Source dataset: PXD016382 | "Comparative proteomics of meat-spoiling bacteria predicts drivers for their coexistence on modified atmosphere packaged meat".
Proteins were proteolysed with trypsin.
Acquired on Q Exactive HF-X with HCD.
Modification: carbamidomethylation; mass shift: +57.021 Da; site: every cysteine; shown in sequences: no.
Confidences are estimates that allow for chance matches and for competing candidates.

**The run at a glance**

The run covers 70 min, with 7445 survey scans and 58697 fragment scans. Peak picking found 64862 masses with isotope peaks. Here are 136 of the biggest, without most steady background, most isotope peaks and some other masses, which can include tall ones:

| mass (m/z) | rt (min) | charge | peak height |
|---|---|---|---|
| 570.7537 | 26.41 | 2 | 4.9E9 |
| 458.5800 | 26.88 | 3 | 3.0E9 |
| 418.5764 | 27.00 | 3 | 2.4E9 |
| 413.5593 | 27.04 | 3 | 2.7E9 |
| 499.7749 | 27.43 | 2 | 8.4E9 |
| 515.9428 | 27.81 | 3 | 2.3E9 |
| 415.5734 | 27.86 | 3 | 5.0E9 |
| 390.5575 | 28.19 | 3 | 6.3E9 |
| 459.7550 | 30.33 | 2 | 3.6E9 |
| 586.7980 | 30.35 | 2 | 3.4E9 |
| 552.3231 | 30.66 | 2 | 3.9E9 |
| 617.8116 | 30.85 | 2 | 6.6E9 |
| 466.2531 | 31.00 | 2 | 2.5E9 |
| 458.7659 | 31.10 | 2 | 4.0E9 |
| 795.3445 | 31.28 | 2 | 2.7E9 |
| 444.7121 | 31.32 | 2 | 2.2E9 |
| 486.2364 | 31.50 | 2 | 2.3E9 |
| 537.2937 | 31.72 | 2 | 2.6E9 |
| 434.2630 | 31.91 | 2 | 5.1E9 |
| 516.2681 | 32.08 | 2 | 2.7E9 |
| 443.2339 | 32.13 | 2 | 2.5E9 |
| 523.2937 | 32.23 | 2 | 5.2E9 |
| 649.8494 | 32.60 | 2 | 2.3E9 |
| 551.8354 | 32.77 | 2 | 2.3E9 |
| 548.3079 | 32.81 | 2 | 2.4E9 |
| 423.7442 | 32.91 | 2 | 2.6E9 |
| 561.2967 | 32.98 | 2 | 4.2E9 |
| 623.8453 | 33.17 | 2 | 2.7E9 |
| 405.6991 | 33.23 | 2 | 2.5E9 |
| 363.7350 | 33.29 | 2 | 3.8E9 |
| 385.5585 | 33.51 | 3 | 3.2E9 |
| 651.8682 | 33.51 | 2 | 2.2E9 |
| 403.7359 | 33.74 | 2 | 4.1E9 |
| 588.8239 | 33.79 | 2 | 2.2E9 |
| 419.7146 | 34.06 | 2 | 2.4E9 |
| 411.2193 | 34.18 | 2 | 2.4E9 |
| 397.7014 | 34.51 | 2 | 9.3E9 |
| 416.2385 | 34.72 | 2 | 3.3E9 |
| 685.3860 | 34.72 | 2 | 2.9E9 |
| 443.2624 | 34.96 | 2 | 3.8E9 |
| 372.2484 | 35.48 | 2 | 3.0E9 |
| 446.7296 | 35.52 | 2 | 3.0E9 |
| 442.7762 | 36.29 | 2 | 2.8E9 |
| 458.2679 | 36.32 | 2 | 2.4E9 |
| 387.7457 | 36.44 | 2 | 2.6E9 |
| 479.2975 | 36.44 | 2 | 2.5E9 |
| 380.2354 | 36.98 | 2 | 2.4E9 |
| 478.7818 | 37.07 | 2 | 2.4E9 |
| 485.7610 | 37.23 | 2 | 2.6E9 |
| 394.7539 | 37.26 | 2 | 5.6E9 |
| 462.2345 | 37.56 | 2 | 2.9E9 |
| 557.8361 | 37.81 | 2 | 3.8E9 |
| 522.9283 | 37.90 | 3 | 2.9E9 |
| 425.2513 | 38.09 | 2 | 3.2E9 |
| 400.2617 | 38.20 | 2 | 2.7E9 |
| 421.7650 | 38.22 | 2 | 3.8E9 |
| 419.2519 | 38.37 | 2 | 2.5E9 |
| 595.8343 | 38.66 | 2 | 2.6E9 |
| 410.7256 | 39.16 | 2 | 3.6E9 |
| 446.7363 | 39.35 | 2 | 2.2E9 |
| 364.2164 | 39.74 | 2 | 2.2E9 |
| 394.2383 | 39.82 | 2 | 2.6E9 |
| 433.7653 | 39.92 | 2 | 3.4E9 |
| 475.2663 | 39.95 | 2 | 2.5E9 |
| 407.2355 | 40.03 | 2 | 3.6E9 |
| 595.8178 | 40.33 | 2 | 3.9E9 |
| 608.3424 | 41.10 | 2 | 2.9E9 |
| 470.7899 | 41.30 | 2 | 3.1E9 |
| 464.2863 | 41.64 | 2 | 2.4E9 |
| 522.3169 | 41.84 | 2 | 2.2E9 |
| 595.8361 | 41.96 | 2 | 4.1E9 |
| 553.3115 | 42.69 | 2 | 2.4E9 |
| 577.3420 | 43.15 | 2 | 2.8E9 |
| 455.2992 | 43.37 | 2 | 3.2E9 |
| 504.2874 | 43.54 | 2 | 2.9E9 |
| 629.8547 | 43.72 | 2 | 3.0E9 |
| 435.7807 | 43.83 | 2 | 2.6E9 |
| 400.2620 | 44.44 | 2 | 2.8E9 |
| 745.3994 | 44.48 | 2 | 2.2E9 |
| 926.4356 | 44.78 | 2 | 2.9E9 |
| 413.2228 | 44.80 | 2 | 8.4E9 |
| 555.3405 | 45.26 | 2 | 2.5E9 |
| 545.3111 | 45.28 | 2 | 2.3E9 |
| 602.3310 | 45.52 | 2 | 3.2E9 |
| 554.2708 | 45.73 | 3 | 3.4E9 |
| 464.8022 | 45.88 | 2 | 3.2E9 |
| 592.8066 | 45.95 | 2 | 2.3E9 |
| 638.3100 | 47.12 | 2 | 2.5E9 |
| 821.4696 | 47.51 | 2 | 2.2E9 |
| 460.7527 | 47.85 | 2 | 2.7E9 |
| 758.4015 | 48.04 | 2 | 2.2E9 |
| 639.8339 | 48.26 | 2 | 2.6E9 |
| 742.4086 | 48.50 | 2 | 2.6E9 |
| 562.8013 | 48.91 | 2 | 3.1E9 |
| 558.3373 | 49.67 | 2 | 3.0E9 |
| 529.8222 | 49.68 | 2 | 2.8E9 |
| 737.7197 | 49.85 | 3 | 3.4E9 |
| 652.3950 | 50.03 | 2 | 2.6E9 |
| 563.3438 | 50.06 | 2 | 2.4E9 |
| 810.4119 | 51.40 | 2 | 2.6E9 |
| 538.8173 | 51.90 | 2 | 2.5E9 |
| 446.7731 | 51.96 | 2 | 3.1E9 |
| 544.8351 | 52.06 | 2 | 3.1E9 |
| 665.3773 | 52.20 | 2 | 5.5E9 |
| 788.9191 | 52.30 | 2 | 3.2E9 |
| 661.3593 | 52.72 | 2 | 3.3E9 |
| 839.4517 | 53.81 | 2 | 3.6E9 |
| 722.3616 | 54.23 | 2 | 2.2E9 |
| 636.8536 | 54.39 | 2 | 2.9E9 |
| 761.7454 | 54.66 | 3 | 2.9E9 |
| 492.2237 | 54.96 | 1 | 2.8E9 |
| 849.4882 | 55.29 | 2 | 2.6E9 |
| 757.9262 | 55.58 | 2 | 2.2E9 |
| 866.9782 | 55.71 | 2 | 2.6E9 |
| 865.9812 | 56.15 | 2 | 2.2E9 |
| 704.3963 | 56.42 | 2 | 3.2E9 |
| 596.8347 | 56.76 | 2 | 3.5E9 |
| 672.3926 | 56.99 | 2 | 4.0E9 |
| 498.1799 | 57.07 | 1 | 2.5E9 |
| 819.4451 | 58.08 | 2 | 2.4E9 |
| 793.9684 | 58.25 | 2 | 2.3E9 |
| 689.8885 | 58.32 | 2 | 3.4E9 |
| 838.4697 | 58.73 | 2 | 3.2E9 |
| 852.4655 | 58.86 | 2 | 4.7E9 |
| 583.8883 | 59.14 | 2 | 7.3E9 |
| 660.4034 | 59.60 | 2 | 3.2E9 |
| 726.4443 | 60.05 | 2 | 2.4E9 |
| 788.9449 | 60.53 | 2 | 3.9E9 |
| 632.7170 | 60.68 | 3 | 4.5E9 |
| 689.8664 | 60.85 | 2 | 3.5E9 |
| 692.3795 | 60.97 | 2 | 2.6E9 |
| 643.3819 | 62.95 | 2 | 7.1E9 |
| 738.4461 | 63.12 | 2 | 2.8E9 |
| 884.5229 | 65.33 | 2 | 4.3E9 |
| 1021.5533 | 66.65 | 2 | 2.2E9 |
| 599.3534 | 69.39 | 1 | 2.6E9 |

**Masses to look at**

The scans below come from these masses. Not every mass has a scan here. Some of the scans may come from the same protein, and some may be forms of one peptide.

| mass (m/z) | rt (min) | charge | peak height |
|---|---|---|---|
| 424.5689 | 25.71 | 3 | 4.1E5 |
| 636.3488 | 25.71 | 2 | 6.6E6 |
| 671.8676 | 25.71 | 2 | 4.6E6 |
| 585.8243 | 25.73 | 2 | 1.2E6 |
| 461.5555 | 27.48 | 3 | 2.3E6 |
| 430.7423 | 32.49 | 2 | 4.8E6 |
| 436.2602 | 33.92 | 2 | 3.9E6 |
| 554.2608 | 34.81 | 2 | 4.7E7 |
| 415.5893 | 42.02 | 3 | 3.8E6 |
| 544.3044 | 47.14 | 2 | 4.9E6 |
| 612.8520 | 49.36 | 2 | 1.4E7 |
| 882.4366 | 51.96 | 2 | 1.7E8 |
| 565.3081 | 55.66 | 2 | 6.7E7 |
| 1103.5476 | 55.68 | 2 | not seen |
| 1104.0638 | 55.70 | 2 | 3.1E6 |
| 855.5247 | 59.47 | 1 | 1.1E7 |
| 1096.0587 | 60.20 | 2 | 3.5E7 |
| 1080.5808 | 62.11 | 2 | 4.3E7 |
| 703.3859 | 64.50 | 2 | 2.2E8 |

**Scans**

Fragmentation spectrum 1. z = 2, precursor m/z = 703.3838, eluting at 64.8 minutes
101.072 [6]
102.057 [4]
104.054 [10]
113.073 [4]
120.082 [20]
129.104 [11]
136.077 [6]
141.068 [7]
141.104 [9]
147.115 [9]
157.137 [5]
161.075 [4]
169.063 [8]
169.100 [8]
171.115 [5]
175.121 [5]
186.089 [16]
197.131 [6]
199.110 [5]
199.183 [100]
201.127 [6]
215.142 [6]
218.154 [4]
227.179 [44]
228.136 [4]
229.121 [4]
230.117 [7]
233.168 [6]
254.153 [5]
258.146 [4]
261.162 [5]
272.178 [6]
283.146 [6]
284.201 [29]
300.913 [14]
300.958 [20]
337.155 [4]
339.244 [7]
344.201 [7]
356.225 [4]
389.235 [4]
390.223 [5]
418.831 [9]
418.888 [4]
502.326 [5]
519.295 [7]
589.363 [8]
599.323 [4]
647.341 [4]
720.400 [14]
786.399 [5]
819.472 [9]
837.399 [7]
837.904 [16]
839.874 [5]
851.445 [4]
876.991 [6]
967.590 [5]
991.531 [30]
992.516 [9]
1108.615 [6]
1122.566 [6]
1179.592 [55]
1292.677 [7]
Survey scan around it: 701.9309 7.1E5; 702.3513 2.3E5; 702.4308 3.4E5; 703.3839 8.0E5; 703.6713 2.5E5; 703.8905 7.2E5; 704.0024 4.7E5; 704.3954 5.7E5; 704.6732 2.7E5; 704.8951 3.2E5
Ranked matches:
#1 ILGMGDVMSLIEK, firm
From: Signal recognition particle protein (ffh, A0A1D2K7G6)
Interpreted peaks: y1 at 147.12, y4 at 502.33, y5 at 589.36, y6 at 720.40, y7 at 819.47, y9 at 991.53, y10 at 1122.57, y11 at 1179.59, y12 at 1292.68, b2 at 227.18, b3 at 284.20, y1-18 at 129.10, y2-18 at 258.15, a2 at 199.18, internal-LG at 171.12, internal-SL at 201.13, internal-LIE at 356.23, immonium E at 102.06, immonium M at 104.05

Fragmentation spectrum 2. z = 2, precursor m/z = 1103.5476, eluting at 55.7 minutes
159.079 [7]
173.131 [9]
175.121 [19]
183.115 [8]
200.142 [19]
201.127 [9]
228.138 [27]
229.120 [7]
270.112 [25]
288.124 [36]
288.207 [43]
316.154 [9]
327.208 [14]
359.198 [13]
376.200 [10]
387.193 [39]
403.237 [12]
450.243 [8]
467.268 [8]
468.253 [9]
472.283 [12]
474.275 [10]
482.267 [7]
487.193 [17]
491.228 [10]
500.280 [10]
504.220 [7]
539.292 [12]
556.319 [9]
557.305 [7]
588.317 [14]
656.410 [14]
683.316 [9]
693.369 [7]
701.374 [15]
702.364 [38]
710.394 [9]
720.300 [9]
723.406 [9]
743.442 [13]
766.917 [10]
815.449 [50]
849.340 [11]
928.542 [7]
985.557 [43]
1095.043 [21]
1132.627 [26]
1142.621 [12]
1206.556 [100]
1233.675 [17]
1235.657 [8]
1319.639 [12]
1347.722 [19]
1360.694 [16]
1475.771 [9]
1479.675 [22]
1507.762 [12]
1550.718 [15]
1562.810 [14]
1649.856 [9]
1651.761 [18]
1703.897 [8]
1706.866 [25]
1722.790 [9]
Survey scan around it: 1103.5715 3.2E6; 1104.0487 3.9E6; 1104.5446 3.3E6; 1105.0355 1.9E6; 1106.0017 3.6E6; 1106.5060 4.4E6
Ranked matches:
#1 (pyro)-QLDM(ox)PVFSM(ox)GDQVSPVEIAK, good
From: Signal recognition particle protein (ffh, A0A1D2K7G6)
Interpreted peaks: y6 at 656.41, y7 at 743.44, y11 at 1142.62, b4 at 487.19, b6 at 683.32, y2-18 at 200.14, y2-17 at 201.13
Probably mixed in: QVVSAATACIPFLENDDSNR/2 at m/z 1104.04, with y1 at 175.12, b2 at 228.14, b3 at 327.21, y3 at 376.20, y4 at 491.23, b6 at 556.32, y6 at 720.30, y7 at 849.34, y10 at 1206.56, y11 at 1319.64, y12 at 1479.68, y13 at 1550.72, y14 at 1651.76, y15 at 1722.79

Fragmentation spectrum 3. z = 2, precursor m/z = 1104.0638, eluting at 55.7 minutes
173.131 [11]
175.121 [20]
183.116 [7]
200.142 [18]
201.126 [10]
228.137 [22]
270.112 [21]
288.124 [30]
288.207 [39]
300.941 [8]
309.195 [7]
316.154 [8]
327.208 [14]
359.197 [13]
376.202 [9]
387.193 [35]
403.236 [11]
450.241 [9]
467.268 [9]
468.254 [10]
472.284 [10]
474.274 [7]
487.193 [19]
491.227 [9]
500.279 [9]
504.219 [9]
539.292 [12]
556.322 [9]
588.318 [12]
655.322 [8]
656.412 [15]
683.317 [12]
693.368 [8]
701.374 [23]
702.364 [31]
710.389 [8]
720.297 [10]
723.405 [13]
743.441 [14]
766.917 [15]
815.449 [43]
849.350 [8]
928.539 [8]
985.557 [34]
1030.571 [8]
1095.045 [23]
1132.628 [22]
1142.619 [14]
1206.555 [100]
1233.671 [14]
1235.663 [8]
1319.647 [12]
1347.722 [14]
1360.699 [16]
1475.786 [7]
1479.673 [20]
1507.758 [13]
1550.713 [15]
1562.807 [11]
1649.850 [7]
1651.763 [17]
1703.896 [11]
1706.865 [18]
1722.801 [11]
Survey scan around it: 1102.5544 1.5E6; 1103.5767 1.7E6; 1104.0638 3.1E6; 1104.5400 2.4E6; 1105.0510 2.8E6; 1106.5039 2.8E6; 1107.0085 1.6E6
Relative to scan 2, this peptide measures about 1.03 Da heavier. The peaks in common include scan 2's y6, y7 and y11.
Ranked matches:
#1 QLDM(ox)PVFSMGDQVSPVEIAK, good
From: Signal recognition particle protein (ffh, A0A1D2K7G6)
Interpreted peaks: y6 at 656.41, y7 at 743.44, y11 at 1142.62, y13 at 1360.70, y14 at 1507.76, y16 at 1703.90, b4 at 504.22, y2-18 at 200.14, y2-17 at 201.13, b4-17 at 487.19, b6-17 at 683.32, prec-18^2 at 1095.05
Probably mixed in: QVVSAATACIPFLENDDSNR/2 at m/z 1104.04, with y1 at 175.12, b2 at 228.14, b3 at 327.21, y3 at 376.20, y4 at 491.23, y6 at 720.30, y7 at 849.35, y10 at 1206.56, y11 at 1319.65, y12 at 1479.67, y13 at 1550.71, y14 at 1651.76, y15 at 1722.80

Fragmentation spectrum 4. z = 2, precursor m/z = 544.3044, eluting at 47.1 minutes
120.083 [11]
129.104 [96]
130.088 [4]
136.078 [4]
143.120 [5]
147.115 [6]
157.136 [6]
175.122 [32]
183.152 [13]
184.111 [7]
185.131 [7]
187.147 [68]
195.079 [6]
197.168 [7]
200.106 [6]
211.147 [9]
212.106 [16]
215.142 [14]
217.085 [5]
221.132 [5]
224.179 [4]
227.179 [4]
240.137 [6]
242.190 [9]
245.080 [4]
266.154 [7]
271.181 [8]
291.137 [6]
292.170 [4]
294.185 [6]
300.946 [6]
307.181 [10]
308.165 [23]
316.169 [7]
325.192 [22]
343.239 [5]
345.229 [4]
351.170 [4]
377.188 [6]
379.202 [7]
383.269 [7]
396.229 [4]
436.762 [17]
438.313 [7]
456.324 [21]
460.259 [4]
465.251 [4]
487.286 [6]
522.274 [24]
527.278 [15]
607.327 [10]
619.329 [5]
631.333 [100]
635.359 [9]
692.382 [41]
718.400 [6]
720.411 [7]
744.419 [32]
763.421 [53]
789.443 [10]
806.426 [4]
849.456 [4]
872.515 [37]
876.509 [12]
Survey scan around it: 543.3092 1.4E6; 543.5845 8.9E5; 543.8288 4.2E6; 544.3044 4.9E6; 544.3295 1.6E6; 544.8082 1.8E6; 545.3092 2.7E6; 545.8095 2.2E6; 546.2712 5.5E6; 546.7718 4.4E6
Ranked matches:
#1 NPLAGLGGNFK, firm
From: Signal recognition particle protein (ffh, A0A1D2K7G6)
Interpreted peaks: y1 at 147.12, y2 at 294.19, y4 at 465.25, y5 at 522.27, y6 at 635.36, y7 at 692.38, y8 at 763.42, y9 at 876.51, y10^2 at 487.29, b2 at 212.11, b3 at 325.19, b4 at 396.23, y1-18 at 129.10, y1-17 at 130.09, b2-17 at 195.08, b3-18 at 307.18, b3-17 at 308.17, b4-17 at 379.20, a2 at 184.11, immonium F at 120.08

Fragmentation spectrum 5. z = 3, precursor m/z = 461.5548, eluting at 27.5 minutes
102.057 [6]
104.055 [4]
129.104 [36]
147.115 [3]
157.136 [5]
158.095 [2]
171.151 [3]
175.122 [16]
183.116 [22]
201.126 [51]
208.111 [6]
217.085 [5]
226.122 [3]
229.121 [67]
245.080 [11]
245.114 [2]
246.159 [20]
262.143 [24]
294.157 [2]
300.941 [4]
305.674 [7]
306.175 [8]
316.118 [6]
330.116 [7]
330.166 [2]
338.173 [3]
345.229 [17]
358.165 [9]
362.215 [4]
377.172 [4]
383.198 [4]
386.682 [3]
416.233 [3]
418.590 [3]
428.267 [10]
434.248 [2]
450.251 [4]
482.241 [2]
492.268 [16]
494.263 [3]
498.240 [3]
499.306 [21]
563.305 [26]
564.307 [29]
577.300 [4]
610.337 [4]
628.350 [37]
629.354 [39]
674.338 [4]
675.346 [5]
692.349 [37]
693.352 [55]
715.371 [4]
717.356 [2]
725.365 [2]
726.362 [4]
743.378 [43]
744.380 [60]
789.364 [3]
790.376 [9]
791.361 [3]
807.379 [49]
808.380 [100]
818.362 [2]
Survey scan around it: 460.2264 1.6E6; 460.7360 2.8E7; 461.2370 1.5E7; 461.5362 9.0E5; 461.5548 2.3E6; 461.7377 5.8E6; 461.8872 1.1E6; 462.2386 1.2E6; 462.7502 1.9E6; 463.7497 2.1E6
Ranked matches:
#1 MKGVENM(ox)SIDDK, good
From: Signal recognition particle protein (ffh, A0A1D2K7G6)
Interpreted peaks: y1 at 147.12, y2 at 262.14, y3 at 377.17, b4 at 416.23, b6^2 at 330.17, y1-18 at 129.10, y2-17 at 245.11, immonium E at 102.06, immonium M at 104.06
Probably mixed in: IDEAM(ox)VAR/2 at m/z 460.74, with y1 at 175.12, b2 at 229.12, y2 at 246.16, y3 at 345.23, b3 at 358.17, y4 at 492.27, y5 at 563.31, y6 at 692.35, y7 at 807.38

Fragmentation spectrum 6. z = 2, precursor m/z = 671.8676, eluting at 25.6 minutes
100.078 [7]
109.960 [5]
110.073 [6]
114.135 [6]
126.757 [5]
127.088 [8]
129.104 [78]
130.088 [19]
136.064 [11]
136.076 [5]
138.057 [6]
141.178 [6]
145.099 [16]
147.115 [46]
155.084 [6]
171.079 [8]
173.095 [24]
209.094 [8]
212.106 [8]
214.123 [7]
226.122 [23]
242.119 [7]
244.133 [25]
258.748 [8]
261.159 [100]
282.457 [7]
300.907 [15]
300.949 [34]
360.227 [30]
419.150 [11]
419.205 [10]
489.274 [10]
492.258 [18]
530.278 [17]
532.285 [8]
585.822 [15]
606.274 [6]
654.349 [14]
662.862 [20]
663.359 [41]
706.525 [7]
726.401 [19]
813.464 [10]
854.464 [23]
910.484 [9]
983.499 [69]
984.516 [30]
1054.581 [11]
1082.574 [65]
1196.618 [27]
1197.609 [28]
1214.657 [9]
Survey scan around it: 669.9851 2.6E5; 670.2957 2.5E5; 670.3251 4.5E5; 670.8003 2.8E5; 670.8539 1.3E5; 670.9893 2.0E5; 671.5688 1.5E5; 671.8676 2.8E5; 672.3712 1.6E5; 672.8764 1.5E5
Ranked matches:
#1 ATGSGRPVQEVNK, firm
From: Signal recognition particle protein (ffh, A0A1D2K7G6)
Interpreted peaks: y1 at 147.12, y2 at 261.16, y3 at 360.23, y4 at 489.27, y7 at 813.46, y11^2 at 585.82, b2 at 173.10, b6 at 530.28, b8 at 726.40, b9 at 854.46, b10 at 983.50, b10^2 at 492.26, b11 at 1082.57, b12 at 1196.62, y1-18 at 129.10, y1-17 at 130.09, y2-17 at 244.13, b2-18 at 155.08, b3-18 at 212.11, a2 at 145.10, a11 at 1054.58, prec-18^2 at 662.86, prec-17^2 at 663.36, internal-VN at 214.12

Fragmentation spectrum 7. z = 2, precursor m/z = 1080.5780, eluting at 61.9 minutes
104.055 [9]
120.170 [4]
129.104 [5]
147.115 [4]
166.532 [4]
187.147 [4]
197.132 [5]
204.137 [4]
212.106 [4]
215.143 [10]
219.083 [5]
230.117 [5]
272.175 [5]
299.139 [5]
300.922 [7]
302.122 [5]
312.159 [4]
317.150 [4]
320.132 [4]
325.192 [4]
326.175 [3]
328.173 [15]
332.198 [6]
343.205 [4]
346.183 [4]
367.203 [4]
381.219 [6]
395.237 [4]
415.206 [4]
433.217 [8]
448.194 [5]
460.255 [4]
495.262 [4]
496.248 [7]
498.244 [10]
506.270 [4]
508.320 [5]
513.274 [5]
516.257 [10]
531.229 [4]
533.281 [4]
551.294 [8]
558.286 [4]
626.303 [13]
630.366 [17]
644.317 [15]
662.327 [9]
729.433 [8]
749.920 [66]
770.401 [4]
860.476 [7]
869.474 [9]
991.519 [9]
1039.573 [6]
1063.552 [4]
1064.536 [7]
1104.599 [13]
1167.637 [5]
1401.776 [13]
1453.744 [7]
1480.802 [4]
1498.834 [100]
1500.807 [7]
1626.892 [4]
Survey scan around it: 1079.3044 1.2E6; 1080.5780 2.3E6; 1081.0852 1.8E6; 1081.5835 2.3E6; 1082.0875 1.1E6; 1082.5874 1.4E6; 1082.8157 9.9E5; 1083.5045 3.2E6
Ranked matches:
#1 LTMSTQPPTVLMMVGLQGAGK, firm
From: Signal recognition particle protein (ffh, A0A1D2K7G6)
Interpreted peaks: y1 at 147.12, y2 at 204.14, y4 at 332.20, y5 at 460.26, y7 at 630.37, y8 at 729.43, y9 at 860.48, y10 at 991.52, y11 at 1104.60, y14 at 1401.78, y15 at 1498.83, y15^2 at 749.92, y16 at 1626.89, b2 at 215.14, b3 at 346.18, b4 at 433.22, b6 at 662.33, y1-18 at 129.10, b2-18 at 197.13, b3-18 at 328.17, b4-18 at 415.21, b5-18 at 516.26, b6-18 at 644.32, a2 at 187.15, internal-TQ-18 at 212.11, internal-MS at 219.08, internal-TQ at 230.12, internal-STQ-18 at 299.14, internal-TMS-18 at 302.12, internal-STQ at 317.15, internal-TMS at 320.13, internal-PPTV at 395.24, internal-MSTQ at 448.19, internal-PPTVL at 508.32, immonium M at 104.06

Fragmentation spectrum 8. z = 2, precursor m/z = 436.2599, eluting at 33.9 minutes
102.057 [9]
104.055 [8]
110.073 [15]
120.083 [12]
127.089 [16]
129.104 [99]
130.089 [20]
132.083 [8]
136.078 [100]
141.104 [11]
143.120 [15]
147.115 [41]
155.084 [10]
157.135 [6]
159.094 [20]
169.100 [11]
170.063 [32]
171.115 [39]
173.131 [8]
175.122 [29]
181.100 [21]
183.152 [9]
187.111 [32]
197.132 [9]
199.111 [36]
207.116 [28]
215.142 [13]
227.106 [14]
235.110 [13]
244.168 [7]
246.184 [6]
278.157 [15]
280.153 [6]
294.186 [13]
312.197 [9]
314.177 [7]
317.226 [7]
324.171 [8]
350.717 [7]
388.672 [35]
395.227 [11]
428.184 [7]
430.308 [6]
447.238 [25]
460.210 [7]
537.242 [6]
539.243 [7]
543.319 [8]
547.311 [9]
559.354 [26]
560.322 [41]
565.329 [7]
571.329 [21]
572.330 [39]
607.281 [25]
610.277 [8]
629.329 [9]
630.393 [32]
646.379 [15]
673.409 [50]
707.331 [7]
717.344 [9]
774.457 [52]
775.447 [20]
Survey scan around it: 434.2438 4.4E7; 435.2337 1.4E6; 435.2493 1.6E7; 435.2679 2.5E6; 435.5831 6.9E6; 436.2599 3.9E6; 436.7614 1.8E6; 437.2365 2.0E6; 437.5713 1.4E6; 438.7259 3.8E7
Ranked matches:
#1 PTLLNASR, firm
From: Signal recognition particle protein (ffh, A0A1D2K7G6)
Interpreted peaks: y1 at 175.12, y4 at 447.24, y5 at 560.32, y6 at 673.41, y7 at 774.46, b2 at 199.11, b3 at 312.20, b2-18 at 181.10, b3-18 at 294.19, a2 at 171.12

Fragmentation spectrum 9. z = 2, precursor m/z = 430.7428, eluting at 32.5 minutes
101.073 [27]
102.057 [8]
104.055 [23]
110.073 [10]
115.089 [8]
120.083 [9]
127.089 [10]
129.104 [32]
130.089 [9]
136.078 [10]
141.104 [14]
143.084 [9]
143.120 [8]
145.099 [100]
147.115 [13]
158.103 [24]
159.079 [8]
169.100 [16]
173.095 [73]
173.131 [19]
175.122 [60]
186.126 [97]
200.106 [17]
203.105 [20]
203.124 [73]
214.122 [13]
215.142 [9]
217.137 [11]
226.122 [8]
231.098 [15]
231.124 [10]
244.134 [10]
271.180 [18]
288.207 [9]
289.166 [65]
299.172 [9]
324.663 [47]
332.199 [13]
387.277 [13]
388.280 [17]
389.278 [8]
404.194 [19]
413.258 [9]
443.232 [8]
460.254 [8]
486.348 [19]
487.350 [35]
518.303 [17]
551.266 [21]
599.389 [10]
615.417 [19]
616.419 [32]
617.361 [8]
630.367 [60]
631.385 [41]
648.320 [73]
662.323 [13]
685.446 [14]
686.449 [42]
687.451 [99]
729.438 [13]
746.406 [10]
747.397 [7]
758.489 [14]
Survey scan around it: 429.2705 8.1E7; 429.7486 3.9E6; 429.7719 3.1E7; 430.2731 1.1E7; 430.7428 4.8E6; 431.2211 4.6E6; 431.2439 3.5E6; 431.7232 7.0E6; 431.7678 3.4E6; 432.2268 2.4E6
Against scan 7, this peptide measures about 1299.67 Da lighter. Recurring here: that scan's y1, y4, y5, y7 and y8.
Ranked matches:
#1 MVGLQGAGK, good
From: Signal recognition particle protein (ffh, A0A1D2K7G6)
Interpreted peaks: y1 at 147.12, y4 at 332.20, y5 at 460.25, y7 at 630.37, y8 at 729.44, y1-18 at 129.10, y1-17 at 130.09, y2-18 at 186.13, y5-17 at 443.23, a2 at 203.12, immonium Q at 101.07, immonium M at 104.06

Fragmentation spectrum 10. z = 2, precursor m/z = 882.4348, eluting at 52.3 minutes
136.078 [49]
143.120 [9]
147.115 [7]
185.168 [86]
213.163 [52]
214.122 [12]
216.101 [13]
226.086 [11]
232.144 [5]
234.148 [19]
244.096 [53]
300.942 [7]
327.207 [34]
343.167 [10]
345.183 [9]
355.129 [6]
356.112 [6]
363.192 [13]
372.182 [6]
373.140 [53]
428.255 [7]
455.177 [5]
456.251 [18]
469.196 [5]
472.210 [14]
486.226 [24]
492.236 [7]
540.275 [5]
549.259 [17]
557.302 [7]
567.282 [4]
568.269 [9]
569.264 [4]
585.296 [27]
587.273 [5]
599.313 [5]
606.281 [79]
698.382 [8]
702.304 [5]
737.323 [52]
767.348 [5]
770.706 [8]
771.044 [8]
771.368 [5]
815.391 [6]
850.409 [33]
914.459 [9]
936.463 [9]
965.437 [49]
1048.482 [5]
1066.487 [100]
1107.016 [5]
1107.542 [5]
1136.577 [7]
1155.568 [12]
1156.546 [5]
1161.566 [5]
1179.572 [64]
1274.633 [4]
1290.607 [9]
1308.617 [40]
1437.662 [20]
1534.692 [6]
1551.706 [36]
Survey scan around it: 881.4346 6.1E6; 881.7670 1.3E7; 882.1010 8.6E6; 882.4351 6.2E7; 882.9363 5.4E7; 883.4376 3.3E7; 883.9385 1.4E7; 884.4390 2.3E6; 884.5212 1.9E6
Ranked matches:
#1 IVNEELTDLMGGEESK, firm
From: Signal recognition particle protein (ffh, A0A1D2K7G6)
Interpreted peaks: y1 at 147.12, y2 at 234.15, y3 at 363.19, y4 at 492.24, y5 at 549.26, y6 at 606.28, y7 at 737.32, y8 at 850.41, y9 at 965.44, y10 at 1066.49, y11 at 1179.57, y12 at 1308.62, y13 at 1437.66, y14 at 1551.71, b2 at 213.16, b3 at 327.21, b4 at 456.25, b5 at 585.30, b6 at 698.38, b8 at 914.46, y3-18 at 345.18, y10-18 at 1048.48, y11-18 at 1161.57, y12-18 at 1290.61, y14-17 at 1534.69, y14-18^2 at 767.35, b5-18 at 567.28, b5-17 at 568.27, a2 at 185.17, a4 at 428.26, a5 at 557.30, internal-VN at 214.12, internal-NE-28 at 216.10, internal-NE-18 at 226.09, internal-NE at 244.10, internal-VNE at 343.17, internal-NEE-18 at 355.13, internal-EEL at 372.18, internal-NEE at 373.14, internal-VNEE at 472.21, internal-NEEL at 486.23

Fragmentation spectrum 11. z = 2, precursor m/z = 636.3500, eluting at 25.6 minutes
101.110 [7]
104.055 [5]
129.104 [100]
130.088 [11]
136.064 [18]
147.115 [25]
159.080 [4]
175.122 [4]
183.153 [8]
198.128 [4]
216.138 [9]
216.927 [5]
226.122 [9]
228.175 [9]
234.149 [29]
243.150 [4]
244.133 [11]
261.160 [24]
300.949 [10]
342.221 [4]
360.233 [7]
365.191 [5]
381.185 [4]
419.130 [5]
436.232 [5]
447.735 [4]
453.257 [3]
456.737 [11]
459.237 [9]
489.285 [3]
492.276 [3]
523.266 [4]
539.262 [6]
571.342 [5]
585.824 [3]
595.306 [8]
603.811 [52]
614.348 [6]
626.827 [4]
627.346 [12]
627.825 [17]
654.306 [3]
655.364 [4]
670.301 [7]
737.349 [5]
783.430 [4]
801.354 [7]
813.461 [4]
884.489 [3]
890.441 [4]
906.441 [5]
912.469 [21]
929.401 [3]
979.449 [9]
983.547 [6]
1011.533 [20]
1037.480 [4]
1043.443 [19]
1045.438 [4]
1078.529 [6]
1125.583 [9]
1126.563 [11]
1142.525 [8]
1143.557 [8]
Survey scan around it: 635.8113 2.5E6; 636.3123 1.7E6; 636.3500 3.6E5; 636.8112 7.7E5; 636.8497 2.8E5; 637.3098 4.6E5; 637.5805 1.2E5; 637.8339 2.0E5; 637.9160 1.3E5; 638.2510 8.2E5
Relative to scan 6, this peptide measures about 71.04 Da lighter. The two peak together, so the shorter may have broken off the longer in the ion source. Recurring here: scan 6's y1, y2, y3, y7 and y11^2. Moved by the same mass, divided by the ion's charge: scan 6's b6 to 459.24 (b5 here), b8 to 655.36 (b7 here), b9 to 783.43 (b8 here), b10 to 912.47 (b9 here), b10^2 to 456.74 (b9^2 here).
Ranked matches:
#1 TGSGRPVQEVNK, firm
From: Signal recognition particle protein (ffh, A0A1D2K7G6)
Interpreted peaks: y1 at 147.12, y2 at 261.16, y3 at 360.23, y7 at 813.46, y11^2 at 585.82, b2 at 159.08, b5 at 459.24, b7 at 655.36, b8 at 783.43, b9 at 912.47, b9^2 at 456.74, b10 at 1011.53, b11 at 1125.58, y1-18 at 129.10, y1-17 at 130.09, y2-18 at 243.15, y2-17 at 244.13, y3-18 at 342.22, b6-17 at 539.26, b9-18^2 at 447.74, a10 at 983.55, prec-18^2 at 627.35, immonium K at 101.11

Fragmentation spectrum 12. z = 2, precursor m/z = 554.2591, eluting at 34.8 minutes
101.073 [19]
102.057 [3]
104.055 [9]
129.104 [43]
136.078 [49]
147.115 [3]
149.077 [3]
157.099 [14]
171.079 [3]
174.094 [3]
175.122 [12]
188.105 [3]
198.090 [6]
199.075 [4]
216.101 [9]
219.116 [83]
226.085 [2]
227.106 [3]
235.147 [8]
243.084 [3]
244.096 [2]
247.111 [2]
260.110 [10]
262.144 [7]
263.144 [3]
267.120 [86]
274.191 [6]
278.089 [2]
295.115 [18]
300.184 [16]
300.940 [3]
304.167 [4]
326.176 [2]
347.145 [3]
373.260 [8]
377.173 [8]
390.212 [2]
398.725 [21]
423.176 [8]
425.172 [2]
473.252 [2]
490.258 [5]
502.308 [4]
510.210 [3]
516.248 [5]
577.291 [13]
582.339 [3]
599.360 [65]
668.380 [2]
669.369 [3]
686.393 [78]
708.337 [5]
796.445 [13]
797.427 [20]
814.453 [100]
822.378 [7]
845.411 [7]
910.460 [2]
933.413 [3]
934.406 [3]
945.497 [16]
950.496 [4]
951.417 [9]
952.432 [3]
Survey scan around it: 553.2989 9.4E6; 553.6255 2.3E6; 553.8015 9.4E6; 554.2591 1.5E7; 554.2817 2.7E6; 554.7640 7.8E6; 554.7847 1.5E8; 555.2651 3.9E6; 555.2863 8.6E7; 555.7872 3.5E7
Against scan 5, this peptide measures about 275.14 Da lighter. The peaks in common include scan 5's y1, y2 and y3.
Ranked matches:
#1 GVENMSIDDK, good
From: Signal recognition particle protein (ffh, A0A1D2K7G6)
Interpreted peaks: y1 at 147.12, y2 at 262.14, y3 at 377.17, y4 at 490.26, y5 at 577.29, y6 at 708.34, y7 at 822.38, y8 at 951.42, b2 at 157.10, y8-18 at 933.41, a2 at 129.10, immonium E at 102.06, immonium M at 104.06
Probably mixed in: YMQSPEVVR/2 at m/z 554.79, with y1 at 175.12, y2 at 274.19, b2 at 295.12, y3 at 373.26, b3 at 423.18, y4 at 502.31, b4 at 510.21, y5 at 599.36, y6 at 686.39, y7 at 814.45, y8 at 945.50

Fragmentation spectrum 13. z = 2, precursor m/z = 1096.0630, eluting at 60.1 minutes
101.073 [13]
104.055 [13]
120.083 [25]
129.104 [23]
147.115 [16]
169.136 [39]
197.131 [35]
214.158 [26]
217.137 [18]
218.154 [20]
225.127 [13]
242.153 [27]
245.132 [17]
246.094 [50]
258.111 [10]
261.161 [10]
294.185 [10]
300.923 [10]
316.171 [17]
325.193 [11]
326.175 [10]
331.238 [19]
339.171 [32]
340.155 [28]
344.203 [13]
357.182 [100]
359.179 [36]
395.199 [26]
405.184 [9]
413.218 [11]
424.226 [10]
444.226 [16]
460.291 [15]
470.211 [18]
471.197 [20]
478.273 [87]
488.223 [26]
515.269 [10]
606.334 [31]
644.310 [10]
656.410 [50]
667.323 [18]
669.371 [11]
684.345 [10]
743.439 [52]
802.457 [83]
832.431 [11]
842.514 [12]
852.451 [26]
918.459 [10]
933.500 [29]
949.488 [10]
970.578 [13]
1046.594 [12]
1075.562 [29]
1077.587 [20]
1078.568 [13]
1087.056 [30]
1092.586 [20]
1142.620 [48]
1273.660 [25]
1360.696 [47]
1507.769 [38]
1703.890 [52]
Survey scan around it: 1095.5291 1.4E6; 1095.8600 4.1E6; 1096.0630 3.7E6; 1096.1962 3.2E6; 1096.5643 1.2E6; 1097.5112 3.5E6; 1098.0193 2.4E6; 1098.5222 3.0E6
Compared with scan 3, the neutral mass is about 16.00 Da lighter. Shared peaks include that scan's y6, y7, y11, y13, y14 and y16. Shifted by that mass: scan 3's b4 to 488.22.
Ranked matches:
#1 QLDMPVFSMGDQVSPVEIAK, firm
From: Signal recognition particle protein (ffh, A0A1D2K7G6)
Interpreted peaks: y1 at 147.12, y2 at 218.15, y3 at 331.24, y6 at 656.41, y7 at 743.44, y8 at 842.51, y9 at 970.58, y11 at 1142.62, y12 at 1273.66, y13 at 1360.70, y14 at 1507.77, y16 at 1703.89, y16^2 at 852.45, b2 at 242.15, b3 at 357.18, b4 at 488.22, b6 at 684.35, b8 at 918.46, y1-18 at 129.10, b2-17 at 225.13, b3-18 at 339.17, b3-17 at 340.16, b4-18 at 470.21, b4-17 at 471.20, b6-17 at 667.32, a1 at 101.07, a2 at 214.16, prec-18^2 at 1087.06, internal-PV-28 at 169.14, internal-PV at 197.13, internal-PVE at 326.18, internal-PVF at 344.20, immonium M at 104.06, immonium F at 120.08

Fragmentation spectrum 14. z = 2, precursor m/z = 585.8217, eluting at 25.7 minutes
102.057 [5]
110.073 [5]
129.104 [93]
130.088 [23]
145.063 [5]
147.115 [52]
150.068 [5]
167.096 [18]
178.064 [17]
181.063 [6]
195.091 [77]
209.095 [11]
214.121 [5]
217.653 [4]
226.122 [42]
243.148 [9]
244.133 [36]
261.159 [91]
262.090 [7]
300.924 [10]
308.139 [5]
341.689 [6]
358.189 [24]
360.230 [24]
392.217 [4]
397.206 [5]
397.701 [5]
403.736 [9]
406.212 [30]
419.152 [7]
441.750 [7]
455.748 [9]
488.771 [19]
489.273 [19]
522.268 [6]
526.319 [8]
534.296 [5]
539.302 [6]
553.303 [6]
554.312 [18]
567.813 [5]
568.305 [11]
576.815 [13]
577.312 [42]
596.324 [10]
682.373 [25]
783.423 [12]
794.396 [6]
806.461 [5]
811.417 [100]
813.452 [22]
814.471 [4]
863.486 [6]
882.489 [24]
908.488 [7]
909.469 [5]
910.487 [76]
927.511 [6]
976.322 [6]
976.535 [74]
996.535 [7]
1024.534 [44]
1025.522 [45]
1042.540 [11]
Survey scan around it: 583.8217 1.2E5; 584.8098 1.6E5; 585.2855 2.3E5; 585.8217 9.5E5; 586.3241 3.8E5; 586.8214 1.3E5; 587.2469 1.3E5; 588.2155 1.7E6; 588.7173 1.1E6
Against scan 11, the neutral mass is about 101.06 Da lighter. The two peak together, so the shorter may have broken off the longer in the ion source. Recurring here: that scan's y1, y2, y3 and y7. Moved by the same mass, divided by the ion's charge: scan 11's b5 to 358.19 (b4 here), b7 to 554.31 (b6 here), b8 to 682.37 (b7 here), b9 to 811.42 (b8 here), b9^2 to 406.21 (b8^2 here).
Ranked matches:
#1 GSGRPVQEVNK, firm
From: Signal recognition particle protein (ffh, A0A1D2K7G6)
Interpreted peaks: y1 at 147.12, y2 at 261.16, y3 at 360.23, y4 at 489.27, y7 at 813.45, b2 at 145.06, b4 at 358.19, b6 at 554.31, b7 at 682.37, b7^2 at 341.69, b8 at 811.42, b8^2 at 406.21, b9 at 910.49, b9^2 at 455.75, b10 at 1024.53, y1-18 at 129.10, y1-17 at 130.09, y2-18 at 243.15, y2-17 at 244.13, b8-17 at 794.40, b8-18^2 at 397.21, b8-17^2 at 397.70, a6 at 526.32, a8 at 783.42, a9 at 882.49, a10 at 996.54, prec-18^2 at 576.82, prec-17^2 at 577.31, internal-VN at 214.12, internal-PVQEV at 553.30, immonium E at 102.06

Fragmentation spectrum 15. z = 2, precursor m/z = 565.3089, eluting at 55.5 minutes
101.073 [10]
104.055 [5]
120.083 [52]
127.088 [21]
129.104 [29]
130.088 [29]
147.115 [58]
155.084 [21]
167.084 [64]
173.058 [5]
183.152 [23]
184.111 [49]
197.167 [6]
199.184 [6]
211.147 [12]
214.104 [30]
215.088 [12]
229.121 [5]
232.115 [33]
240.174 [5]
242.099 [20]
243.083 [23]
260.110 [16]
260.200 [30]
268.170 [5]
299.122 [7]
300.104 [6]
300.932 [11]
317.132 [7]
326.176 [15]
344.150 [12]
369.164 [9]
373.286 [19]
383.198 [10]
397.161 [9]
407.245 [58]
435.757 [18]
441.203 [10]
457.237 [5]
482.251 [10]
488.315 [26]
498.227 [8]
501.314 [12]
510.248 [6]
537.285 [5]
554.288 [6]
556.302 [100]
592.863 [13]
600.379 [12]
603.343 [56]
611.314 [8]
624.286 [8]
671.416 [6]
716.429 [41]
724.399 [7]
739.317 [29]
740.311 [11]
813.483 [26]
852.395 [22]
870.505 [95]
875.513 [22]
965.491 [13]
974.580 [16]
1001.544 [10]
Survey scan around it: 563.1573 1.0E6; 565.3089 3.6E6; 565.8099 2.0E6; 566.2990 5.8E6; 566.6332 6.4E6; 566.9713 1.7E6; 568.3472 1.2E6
Ranked matches:
#1 QMGPLDDLLK, firm
From: Signal recognition particle protein (ffh, A0A1D2K7G6)
Interpreted peaks: y1 at 147.12, y2 at 260.20, y3 at 373.29, y4 at 488.32, y5 at 603.34, y6 at 716.43, y7 at 813.48, y7^2 at 407.25, y8 at 870.51, y8^2 at 435.76, y9 at 1001.54, b2 at 260.11, b3 at 317.13, y1-18 at 129.10, y1-17 at 130.09, b2-18 at 242.10, b2-17 at 243.08, b3-18 at 299.12, b3-17 at 300.10, b4-17 at 397.16, b5-17 at 510.25, b6-18 at 624.29, b7-18 at 739.32, b9-18 at 965.49, a1 at 101.07, a2 at 232.12, prec-18^2 at 556.30, internal-GP-28 at 127.09, internal-GP at 155.08, internal-PL-28 at 183.15, internal-PL at 211.15, internal-LD at 229.12, internal-GPL at 268.17, internal-PLD at 326.18, internal-LDD at 344.15, internal-GPLD at 383.20, internal-PLDD at 441.20, internal-LDDL at 457.24, internal-PLDDL at 554.29, immonium M at 104.06

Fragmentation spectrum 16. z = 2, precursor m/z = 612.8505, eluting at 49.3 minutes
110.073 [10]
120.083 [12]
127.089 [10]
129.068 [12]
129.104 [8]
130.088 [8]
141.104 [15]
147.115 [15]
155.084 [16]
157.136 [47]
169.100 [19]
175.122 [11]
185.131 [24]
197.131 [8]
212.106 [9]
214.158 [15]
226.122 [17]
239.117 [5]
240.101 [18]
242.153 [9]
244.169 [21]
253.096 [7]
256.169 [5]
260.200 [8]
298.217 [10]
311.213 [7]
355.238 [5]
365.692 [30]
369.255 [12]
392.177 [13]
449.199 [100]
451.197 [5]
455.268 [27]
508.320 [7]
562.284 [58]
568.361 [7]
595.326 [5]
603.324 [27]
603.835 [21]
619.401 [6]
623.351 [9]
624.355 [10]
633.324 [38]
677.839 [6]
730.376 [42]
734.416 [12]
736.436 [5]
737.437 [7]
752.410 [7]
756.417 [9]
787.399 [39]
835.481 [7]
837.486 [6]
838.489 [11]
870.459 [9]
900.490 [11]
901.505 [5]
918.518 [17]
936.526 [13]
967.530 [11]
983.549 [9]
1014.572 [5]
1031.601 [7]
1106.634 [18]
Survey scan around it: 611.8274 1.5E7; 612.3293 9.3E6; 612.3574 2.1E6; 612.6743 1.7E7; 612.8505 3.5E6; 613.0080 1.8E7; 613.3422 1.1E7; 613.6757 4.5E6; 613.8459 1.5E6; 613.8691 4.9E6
Ranked matches:
#1 QLLNGMIPNPK, firm
From: Uncharacterized protein (BTBSAS_10283, A0A2X0PXS6)
Interpreted peaks: y1 at 147.12, y2 at 244.17, y4 at 455.27, y7 at 756.42, y8 at 870.46, y9 at 983.55, b2 at 242.15, b3 at 355.24, y1-18 at 129.10, y1-17 at 130.09, a2 at 214.16
Probably mixed in: AIIAIHDTTLGPALGGCR/3 at m/z 612.68, with y1 at 175.12, b2 at 185.13, b3 at 298.22, b4 at 369.26, y3 at 392.18, y4 at 449.20, y5 at 562.28, b6 at 619.40, y6 at 633.32, y7 at 730.38, y8 at 787.40, b8 at 835.48, y9 at 900.49, b9 at 936.53, b11 at 1106.63

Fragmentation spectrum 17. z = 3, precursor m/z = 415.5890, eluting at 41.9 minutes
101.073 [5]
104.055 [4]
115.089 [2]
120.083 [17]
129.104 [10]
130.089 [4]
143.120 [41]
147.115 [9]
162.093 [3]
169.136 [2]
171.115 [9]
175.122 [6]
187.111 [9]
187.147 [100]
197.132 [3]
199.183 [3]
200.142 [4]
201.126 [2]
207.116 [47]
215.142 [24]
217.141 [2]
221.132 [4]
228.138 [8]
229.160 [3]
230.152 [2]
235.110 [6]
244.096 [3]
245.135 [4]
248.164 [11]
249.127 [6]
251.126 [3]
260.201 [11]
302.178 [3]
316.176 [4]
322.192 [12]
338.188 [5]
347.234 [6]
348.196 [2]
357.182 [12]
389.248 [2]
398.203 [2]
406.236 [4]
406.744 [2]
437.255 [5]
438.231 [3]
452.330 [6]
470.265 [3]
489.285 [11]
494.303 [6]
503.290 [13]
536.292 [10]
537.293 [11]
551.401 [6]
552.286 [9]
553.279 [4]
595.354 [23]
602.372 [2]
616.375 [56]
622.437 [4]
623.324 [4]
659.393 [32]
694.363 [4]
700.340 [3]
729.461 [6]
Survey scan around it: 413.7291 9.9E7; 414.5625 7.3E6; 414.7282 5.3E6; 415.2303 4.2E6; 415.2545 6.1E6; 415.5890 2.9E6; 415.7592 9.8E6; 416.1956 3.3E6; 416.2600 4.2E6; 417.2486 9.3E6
Ranked matches:
#1 KPLLVAADVYR, good
From: Signal recognition particle protein (ffh, A0A1D2K7G6)
Interpreted peaks: y1 at 175.12, y2 at 338.19, y3 at 437.26, y4 at 552.29, y5 at 623.32, y6 at 694.36, b4 at 452.33, b5 at 551.40, b6 at 622.44

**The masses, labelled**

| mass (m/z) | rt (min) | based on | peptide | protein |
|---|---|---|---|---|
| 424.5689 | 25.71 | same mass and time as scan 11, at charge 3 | TGSGRPVQEVNK | ffh |
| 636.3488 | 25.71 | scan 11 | TGSGRPVQEVNK | ffh |
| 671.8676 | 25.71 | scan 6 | ATGSGRPVQEVNK | ffh |
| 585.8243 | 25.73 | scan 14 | GSGRPVQEVNK | ffh |
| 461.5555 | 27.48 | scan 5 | MKGVENM(ox)SIDDK | ffh |
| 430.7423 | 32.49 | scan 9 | MVGLQGAGK | ffh |
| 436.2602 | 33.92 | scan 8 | PTLLNASR | ffh |
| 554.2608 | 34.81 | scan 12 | GVENMSIDDK | ffh |
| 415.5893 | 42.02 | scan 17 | KPLLVAADVYR | ffh |
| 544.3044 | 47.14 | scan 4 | NPLAGLGGNFK | ffh |
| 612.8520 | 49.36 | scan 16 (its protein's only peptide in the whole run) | QLLNGMIPNPK | Uncharacterized protein (A0A2X0PXS6) (rests on one peptide) |
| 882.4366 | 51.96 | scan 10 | IVNEELTDLMGGEESK | ffh |
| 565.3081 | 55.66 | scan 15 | QMGPLDDLLK | ffh |
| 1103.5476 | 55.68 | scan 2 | (pyro)-QLDM(ox)PVFSM(ox)GDQVSPVEIAK | ffh |
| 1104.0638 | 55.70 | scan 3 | QLDM(ox)PVFSMGDQVSPVEIAK | ffh |
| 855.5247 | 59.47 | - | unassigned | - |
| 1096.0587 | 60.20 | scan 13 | QLDMPVFSMGDQVSPVEIAK | ffh |
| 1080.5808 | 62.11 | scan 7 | LTMSTQPPTVLMMVGLQGAGK | ffh |
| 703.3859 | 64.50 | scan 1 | ILGMGDVMSLIEK | ffh |

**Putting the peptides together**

- Scans 1, 2, 3, 4, 5, 6, 7, 8, 9, 10, 11, 12, 13, 14, 15 and 17: 14 peptides of Signal recognition particle protein (ffh, A0A1D2K7G6). These scans cover residues 78-114, 132-142, 155-174, 295-307, 343-352, 360-371, 391-398, 403-415 and 441-451 of its 454 residues.